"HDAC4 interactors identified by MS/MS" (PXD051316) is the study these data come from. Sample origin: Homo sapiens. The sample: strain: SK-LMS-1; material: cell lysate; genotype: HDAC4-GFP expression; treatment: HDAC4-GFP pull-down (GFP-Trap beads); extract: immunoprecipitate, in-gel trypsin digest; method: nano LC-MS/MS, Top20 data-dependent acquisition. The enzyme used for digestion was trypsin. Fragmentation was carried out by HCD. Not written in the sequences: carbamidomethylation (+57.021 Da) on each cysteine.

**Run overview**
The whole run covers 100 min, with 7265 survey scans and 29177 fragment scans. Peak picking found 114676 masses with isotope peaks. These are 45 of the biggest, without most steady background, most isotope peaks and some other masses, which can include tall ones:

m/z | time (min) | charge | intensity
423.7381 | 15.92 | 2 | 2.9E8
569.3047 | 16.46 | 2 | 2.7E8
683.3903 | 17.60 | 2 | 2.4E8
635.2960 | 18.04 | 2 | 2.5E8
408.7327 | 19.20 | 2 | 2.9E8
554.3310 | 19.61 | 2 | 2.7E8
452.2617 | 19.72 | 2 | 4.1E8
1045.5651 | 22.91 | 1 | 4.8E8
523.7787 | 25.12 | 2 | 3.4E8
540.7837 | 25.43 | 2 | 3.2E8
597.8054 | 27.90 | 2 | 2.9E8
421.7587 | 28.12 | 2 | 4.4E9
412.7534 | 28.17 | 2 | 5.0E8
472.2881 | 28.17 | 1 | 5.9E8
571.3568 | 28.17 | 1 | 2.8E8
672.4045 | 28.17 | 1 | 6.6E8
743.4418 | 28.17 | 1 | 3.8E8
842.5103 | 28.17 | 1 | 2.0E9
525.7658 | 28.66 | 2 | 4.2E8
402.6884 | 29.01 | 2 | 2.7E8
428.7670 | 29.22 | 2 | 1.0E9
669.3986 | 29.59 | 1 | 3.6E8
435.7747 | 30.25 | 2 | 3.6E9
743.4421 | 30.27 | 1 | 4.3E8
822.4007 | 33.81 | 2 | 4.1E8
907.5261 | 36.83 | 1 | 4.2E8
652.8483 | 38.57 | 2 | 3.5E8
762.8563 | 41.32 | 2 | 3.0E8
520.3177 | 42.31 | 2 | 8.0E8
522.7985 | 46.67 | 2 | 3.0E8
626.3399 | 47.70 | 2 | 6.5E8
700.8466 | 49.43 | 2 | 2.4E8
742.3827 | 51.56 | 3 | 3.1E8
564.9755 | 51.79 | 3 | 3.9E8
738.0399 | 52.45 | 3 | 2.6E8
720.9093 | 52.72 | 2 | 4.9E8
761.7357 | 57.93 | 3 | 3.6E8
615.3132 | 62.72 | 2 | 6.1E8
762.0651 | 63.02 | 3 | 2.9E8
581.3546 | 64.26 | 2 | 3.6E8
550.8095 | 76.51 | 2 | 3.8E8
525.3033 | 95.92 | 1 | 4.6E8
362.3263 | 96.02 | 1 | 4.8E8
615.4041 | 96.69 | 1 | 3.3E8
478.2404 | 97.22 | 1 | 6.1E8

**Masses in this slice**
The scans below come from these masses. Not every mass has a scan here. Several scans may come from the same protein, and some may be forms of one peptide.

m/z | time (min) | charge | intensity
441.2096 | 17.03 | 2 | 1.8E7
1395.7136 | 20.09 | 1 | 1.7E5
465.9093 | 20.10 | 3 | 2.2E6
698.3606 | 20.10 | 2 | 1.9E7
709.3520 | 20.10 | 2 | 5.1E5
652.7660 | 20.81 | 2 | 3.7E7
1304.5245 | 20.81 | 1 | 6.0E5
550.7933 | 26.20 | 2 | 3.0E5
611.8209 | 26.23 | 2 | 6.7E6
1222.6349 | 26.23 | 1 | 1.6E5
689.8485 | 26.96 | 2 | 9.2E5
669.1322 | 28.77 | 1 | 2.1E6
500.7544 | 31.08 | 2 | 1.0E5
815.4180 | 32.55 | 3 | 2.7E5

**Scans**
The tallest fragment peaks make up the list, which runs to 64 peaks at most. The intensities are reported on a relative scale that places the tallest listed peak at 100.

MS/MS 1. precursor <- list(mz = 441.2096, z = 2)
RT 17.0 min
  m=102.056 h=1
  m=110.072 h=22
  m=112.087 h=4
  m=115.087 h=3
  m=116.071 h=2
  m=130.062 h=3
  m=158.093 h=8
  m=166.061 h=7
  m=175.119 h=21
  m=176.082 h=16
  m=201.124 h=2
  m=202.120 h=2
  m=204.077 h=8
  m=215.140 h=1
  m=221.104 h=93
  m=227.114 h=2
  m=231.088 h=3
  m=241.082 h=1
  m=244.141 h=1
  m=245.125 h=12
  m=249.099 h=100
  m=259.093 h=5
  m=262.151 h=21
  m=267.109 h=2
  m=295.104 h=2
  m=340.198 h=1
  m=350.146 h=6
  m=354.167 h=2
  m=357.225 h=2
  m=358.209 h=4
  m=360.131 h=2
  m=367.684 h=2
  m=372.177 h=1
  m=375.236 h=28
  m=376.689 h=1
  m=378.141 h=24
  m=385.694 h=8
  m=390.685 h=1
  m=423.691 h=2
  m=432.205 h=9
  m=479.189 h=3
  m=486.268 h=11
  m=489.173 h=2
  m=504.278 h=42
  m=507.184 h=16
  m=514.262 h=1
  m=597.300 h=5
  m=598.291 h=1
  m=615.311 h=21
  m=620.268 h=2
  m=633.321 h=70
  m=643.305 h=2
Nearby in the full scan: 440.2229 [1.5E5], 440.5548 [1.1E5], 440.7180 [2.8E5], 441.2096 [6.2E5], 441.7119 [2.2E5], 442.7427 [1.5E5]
Assignments: y1 175.12; y2 262.15; y3 375.24; y4 504.28; y5 633.32; y6++ 385.69; b2 249.10; b3 378.14; b4 507.18; b5 620.27; y1-NH3 158.09; y2-H2O 244.14; y2-NH3 245.13; y3-H2O 357.23; y3-NH3 358.21; y4-H2O 486.27; y5-H2O 615.31; y6-H2O++ 376.69; b2-H2O 231.09; b3-H2O 360.13; b4-H2O 489.17; a2 221.10; a3 350.15; a4 479.19; parent-H2O++ 432.21; int. LS 201.12; int. EE-H2O 241.08; int. EE 259.09; int. HE 267.11; int. EEL-H2O 354.17; int. EEL 372.18; E immonium 102.06; H immonium 110.07; R-NH3 immonium 112.09
Candidates:
#1 [-17.0265]-QHEELSR: very weak
#2 [-17.0265]-QHEESLR: very weak
#3 [-17.0265]-QHEESIR: very weak

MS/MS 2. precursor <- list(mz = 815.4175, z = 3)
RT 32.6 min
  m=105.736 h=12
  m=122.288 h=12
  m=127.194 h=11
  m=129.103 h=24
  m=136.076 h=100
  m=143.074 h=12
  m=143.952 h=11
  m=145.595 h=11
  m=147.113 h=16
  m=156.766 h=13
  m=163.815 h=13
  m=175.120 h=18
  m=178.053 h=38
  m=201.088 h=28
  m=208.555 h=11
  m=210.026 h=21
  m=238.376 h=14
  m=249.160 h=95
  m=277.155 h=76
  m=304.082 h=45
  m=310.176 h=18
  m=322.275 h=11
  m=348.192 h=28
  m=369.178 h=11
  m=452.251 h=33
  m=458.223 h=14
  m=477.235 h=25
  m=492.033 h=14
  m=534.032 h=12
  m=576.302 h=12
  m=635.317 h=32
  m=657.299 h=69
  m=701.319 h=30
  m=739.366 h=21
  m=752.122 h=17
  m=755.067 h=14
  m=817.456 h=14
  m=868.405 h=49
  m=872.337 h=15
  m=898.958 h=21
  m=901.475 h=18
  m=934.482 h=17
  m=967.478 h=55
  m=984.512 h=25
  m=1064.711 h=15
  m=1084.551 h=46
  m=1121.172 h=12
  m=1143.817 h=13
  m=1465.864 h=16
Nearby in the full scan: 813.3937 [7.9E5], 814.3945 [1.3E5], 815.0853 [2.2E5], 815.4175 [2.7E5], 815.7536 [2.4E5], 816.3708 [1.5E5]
Assignments: y1 147.11; y2 310.18; y4 452.25; y7 739.37; y8 868.41; y9 967.48; y17++ 898.96; y18++ 934.48; b2 277.16; b3 348.19; b4 477.24; b5 576.30; y1-H2O 129.10; a2 249.16; int. AE 201.09; Y immonium 136.08
Candidates:
#1 YLAEVASGEKKNSVVEASEAAYK via the M+1 peak: strong

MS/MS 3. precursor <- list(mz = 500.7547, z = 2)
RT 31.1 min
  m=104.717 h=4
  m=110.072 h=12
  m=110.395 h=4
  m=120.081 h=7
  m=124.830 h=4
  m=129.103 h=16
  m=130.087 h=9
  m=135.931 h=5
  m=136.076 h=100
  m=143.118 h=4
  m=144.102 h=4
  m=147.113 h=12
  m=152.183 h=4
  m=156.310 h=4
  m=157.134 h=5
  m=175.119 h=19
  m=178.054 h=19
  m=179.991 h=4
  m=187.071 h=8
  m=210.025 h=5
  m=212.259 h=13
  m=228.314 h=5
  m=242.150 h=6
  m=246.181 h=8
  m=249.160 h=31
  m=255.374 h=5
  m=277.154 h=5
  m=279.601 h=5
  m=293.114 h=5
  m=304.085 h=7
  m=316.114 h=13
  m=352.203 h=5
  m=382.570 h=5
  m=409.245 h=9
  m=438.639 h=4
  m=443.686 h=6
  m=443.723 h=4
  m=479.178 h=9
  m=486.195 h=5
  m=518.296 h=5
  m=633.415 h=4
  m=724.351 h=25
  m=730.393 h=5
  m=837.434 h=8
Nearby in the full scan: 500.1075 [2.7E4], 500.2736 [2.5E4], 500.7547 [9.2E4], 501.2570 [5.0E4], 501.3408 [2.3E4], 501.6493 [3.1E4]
Assignments: y1 147.11; y2 246.18; y3 409.25; y6 724.35; y7 837.43; b2 277.15; y1-H2O 129.10; y1-NH3 130.09; a2 249.16; int. GE 187.07; int. EY 293.11; int. GEE 316.11; int. GEEY 479.18; Y immonium 136.08
Candidates:
#1 YLGEEYVK: strong

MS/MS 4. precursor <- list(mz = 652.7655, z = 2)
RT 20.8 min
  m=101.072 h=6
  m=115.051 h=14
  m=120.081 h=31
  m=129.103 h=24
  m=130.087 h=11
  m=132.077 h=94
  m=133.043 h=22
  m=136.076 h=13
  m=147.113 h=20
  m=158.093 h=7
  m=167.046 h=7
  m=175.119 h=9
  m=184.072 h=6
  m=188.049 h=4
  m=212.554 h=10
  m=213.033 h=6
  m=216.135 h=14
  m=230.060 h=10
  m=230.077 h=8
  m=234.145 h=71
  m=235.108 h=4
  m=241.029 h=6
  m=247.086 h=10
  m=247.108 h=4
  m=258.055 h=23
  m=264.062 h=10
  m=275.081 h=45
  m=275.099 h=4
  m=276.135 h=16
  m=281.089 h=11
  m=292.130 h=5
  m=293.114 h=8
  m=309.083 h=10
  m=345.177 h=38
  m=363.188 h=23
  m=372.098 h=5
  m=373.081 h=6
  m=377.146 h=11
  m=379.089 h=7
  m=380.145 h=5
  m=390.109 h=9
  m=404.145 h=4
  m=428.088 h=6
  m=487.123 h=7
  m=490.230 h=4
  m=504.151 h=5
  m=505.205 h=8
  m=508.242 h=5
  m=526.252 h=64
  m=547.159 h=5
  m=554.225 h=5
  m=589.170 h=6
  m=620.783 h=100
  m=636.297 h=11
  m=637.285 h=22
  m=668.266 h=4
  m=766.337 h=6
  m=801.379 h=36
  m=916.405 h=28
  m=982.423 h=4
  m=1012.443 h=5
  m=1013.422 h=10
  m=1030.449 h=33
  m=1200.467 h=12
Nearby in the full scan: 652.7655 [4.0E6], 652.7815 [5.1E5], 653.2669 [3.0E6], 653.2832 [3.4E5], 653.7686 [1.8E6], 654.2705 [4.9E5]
Assignments: y1 147.11; y2 234.15; y3 363.19; y4 526.25; y6 801.38; y7 916.41; y8 1030.45; b2 275.08; b4 504.15; y1-H2O 129.10; y1-NH3 130.09; y2-H2O 216.14; y3-H2O 345.18; y4-H2O 508.24; y5-H2O 636.30; y5-NH3 637.29; y8-H2O 1012.44; y8-NH3 1013.42; b2-NH3 258.06; b3-NH3 372.10; b4-NH3 487.12; a2 247.09; int. ND 230.08; int. FQ 276.14; int. QY 292.13; int. YE 293.11; int. NDF 377.15; int. YES 380.15; int. CND 390.11; int. NDFQ 505.21; int. DFQY 554.23; Q immonium 101.07; F immonium 120.08; C(cam) immonium 133.04; Y immonium 136.08
Candidates:
#1 NCNDFQYESK: very strong

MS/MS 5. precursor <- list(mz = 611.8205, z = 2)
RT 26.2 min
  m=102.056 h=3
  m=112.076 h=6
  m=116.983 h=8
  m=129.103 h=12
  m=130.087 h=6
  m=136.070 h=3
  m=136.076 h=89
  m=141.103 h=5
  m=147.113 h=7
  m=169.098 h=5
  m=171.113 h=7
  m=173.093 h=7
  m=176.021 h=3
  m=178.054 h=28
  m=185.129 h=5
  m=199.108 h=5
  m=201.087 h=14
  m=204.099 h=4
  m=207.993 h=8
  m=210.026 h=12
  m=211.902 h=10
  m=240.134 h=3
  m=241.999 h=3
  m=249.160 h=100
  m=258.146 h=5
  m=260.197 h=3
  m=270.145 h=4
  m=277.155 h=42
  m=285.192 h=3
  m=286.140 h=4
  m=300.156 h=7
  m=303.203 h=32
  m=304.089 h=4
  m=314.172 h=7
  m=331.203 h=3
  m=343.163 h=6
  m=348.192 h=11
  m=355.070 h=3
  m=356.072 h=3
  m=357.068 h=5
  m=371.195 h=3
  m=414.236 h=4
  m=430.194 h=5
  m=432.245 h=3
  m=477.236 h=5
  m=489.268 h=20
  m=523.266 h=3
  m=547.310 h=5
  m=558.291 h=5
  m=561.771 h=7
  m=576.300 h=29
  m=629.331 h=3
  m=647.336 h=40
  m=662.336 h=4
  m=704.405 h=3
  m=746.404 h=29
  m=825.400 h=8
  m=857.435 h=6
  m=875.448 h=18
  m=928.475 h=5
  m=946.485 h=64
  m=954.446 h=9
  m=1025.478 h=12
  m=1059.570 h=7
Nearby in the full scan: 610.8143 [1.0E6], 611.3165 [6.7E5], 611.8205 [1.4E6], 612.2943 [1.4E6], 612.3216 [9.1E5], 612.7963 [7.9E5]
Assignments: y1 147.11; y2 303.20; y3 432.25; y4 489.27; y7 746.40; y8 875.45; y9 946.49; y10 1059.57; b2 277.16; b3 348.19; b4 477.24; b5 576.30; b6 647.34; y1-H2O 129.10; y1-NH3 130.09; y2-H2O 285.19; y3-H2O 414.24; y8-H2O 857.44; y9-H2O 928.48; b5-H2O 558.29; b6-H2O 629.33; a2 249.16; int. VA 171.11; int. AE-CO 173.09; int. LA 185.13; int. AE 201.09; int. VAS-H2O 240.13; int. VAS 258.15; int. EK[+27.9949] 286.14; int. AEV 300.16; int. LAE 314.17; int. GEK[+27.9949] 343.16; int. AEVA 371.20; int. SGEK[+27.9949] 430.19; E immonium 102.06; Y immonium 136.08
Candidates:
#1 YLAEVASGEK[+27.9949]K: strong

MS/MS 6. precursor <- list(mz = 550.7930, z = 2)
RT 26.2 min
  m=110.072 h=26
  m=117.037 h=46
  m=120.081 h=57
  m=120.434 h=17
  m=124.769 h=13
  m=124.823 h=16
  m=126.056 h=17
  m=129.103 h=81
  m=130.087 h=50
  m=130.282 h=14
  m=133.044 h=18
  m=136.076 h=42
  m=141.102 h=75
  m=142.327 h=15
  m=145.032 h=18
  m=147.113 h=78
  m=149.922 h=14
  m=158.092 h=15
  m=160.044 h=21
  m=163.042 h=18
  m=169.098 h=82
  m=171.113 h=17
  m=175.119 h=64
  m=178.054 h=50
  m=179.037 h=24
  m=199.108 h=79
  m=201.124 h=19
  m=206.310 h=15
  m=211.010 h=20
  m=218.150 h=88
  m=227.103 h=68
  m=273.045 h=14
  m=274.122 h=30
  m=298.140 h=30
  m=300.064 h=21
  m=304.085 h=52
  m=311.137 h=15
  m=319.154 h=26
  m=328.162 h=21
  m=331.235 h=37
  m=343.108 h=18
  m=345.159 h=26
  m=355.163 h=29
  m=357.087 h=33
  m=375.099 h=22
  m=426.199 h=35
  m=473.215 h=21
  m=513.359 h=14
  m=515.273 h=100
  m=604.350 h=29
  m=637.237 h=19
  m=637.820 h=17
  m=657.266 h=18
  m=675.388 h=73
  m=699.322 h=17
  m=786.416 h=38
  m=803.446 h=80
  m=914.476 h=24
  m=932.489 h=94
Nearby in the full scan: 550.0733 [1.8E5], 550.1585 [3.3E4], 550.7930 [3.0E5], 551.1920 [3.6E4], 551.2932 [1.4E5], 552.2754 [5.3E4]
Assignments: y1 147.11; y2 218.15; y3 331.24; y5 604.35; y6 675.39; y7 803.45; y8 932.49; y9++ 515.27; b2 169.10; b3 298.14; b4 426.20; b6 657.27; y1-H2O 129.10; y1-NH3 130.09; y2-NH3 201.12; y7-NH3 786.42; y8-H2O 914.48; a2 141.10; int. PE-CO 199.11; int. PE 227.10; int. CL 274.12; int. ACL 345.16; int. PEQ 355.16; int. QACL 473.22; C(cam) immonium 133.04
Candidates:
#1 APEQACLLAK: very strong

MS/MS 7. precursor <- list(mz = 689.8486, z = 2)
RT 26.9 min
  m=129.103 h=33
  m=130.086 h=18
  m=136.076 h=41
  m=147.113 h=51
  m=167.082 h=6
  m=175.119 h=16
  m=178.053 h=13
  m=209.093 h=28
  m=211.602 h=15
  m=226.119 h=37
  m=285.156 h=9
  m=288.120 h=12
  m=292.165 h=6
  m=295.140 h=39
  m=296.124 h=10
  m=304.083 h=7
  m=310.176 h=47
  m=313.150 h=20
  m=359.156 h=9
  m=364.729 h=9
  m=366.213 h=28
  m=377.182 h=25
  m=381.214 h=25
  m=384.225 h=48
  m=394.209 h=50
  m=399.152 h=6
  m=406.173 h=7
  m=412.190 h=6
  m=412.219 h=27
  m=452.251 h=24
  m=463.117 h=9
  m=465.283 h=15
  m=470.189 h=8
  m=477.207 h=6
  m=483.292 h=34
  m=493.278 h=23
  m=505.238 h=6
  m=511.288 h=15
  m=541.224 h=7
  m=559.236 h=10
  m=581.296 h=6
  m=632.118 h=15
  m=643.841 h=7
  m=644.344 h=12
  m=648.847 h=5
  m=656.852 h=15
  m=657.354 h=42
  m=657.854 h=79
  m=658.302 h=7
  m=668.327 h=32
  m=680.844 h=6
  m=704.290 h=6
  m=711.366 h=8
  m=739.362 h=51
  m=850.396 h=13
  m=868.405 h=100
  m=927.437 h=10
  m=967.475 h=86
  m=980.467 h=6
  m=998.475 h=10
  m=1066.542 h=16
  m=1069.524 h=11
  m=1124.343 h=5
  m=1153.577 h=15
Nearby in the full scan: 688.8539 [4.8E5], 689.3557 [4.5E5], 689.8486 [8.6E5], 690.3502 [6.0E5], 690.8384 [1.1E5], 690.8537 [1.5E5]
Assignments: y1 147.11; y2 310.18; y3 381.21; y4 452.25; y5 581.30; y6 668.33; y7 739.36; y8 868.41; y9 967.48; y10 1066.54; y11 1153.58; b2 226.12; b3 313.15; b4 412.22; b5 511.29; b7 711.37; b9 927.44; b10 998.48; b11 1069.52; y1-H2O 129.10; y1-NH3 130.09; y2-H2O 292.17; y8-H2O 850.40; b2-NH3 209.09; b3-H2O 295.14; b3-NH3 296.12; b4-H2O 394.21; b5-H2O 493.28; b10-H2O 980.47; a3 285.16; a4 384.23; a5 483.29; parent-H2O++ 680.84; int. EAS 288.12; int. ASEA 359.16; Y immonium 136.08
Candidates:
#1 KN[-17.0265]SVVEASEAAYK: moderate

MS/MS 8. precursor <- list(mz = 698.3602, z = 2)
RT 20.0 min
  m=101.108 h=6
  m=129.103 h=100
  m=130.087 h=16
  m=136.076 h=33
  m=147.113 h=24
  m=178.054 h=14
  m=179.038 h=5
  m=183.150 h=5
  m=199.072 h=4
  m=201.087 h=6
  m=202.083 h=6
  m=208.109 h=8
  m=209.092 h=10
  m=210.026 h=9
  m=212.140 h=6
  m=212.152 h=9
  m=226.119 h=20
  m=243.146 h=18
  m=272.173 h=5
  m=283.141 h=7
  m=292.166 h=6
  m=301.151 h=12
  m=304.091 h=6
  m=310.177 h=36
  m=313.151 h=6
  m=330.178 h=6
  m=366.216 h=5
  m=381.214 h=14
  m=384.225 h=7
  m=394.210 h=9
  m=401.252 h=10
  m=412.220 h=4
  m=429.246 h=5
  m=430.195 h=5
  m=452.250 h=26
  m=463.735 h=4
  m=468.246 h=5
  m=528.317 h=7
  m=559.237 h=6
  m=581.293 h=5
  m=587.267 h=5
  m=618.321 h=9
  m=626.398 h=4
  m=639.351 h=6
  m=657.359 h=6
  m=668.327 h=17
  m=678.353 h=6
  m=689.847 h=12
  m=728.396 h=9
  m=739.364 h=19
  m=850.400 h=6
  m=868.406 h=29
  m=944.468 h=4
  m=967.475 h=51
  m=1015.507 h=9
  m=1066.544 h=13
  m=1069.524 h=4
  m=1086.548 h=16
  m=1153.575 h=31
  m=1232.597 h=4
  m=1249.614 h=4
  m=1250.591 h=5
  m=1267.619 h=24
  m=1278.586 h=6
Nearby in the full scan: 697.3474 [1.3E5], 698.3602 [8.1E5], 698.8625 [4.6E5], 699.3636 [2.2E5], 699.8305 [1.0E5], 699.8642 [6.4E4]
Assignments: y1 147.11; y2 310.18; y3 381.21; y4 452.25; y5 581.29; y6 668.33; y7 739.36; y8 868.41; y9 967.48; y10 1066.54; y11 1153.58; y12 1267.62; b2 243.15; b3 330.18; b4 429.25; b5 528.32; b6 657.36; b7 728.40; b9 944.47; b10 1015.51; b11 1086.55; b12 1249.61; y1-H2O 129.10; y1-NH3 130.09; y2-H2O 292.17; y8-H2O 850.40; y12-NH3 1250.59; b2-NH3 226.12; b3-NH3 313.15; b4-NH3 412.22; b6-H2O 639.35; b9-H2O++ 463.74; b11-NH3 1069.52; a1 101.11; a4 401.25; parent-NH3++ 689.85; int. EA 201.09; int. NS 202.08; int. NSV-H2O 283.14; int. NSV 301.15; Y immonium 136.08
Candidates:
#1 KNSVVEASEAAYK: very strong

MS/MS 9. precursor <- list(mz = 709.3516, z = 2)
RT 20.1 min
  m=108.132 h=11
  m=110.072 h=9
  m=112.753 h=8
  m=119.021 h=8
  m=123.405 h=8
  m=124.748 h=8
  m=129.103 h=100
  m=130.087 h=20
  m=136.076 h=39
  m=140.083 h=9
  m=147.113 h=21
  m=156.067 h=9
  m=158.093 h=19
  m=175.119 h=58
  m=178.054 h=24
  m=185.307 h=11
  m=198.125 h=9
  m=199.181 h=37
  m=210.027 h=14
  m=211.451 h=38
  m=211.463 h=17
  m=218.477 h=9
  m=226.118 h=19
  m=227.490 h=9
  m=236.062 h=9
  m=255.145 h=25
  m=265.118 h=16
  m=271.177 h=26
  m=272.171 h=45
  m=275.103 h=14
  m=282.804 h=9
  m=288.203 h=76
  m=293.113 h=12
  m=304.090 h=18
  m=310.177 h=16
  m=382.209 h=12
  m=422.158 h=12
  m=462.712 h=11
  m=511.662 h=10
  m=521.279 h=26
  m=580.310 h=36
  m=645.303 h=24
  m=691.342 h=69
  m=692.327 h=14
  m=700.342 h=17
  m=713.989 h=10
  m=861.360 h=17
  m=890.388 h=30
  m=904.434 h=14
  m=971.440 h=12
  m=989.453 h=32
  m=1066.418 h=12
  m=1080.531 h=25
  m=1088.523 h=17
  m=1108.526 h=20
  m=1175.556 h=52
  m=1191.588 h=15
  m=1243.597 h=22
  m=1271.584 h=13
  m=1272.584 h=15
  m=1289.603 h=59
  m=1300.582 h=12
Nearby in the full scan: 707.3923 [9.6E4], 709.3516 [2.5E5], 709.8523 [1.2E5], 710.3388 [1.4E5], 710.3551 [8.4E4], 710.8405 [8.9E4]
Relative to scan 8, the neutral mass is about 21.98 Da heavier. The peaks in common include scan 8's y1 and y2. Shifted by that mass: that scan's b11 to 1108.53, b12 to 1271.58, y8 to 890.39, y9 to 989.45, y10 to 1088.52.
Assignments: y1 147.11; y2 310.18; y8 890.39; y9 989.45; y10 1088.52; y11 1175.56; y12 1289.60; y12++ 645.30; b11 1108.53; b12 1271.58; y1-H2O 129.10; y1-NH3 130.09; y9-H2O 971.44; y12-NH3 1272.58; b2-NH3 226.12; a11 1080.53; a12 1243.60; parent-H2O++ 700.34; Y immonium 136.08
Candidates:
#1 KNSVVEASEAAYK with a sodium ion in place of a proton (+21.982 Da) (unlocalised): strong

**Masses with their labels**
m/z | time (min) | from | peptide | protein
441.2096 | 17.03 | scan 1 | [-17.0265]-QHEELSR (only a guess) | -
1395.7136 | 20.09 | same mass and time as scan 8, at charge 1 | KNSVVEASEAAYK | YWHAH
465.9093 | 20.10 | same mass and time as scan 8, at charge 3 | KNSVVEASEAAYK | YWHAH
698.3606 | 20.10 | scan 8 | KNSVVEASEAAYK | YWHAH
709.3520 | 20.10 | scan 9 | KNSVVEASEAAYK and a sodium ion in place of a proton (+21.982 Da), position not fixed by the fragments | YWHAH
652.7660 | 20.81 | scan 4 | NCNDFQYESK | YWHAH
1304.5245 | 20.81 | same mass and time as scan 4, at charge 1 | NCNDFQYESK | YWHAH
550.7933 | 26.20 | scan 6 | APEQACLLAK | YWHAH
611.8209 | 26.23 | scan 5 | YLAEVASGEK[+27.9949]K | YWHAH
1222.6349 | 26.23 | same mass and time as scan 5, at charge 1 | YLAEVASGEK[+27.9949]K | YWHAH
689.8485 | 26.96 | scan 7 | KN[-17.0265]SVVEASEAAYK (uncertain) | YWHAH, if the peptide is right
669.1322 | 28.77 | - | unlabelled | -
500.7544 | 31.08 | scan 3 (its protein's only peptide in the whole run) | YLGEEYVK | TF (rests on one peptide)
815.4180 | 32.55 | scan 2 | YLAEVASGEKKNSVVEASEAAYK via the M+1 peak | YWHAH

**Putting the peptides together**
- Scans 2, 4, 5, 6, 8 and 9: 5 peptides of 14-3-3 protein eta (YWHAH, Q04917). These scans cover residues 111-120, 133-155 and 189-198 of its 246 residues. Scan 7 may belong here too.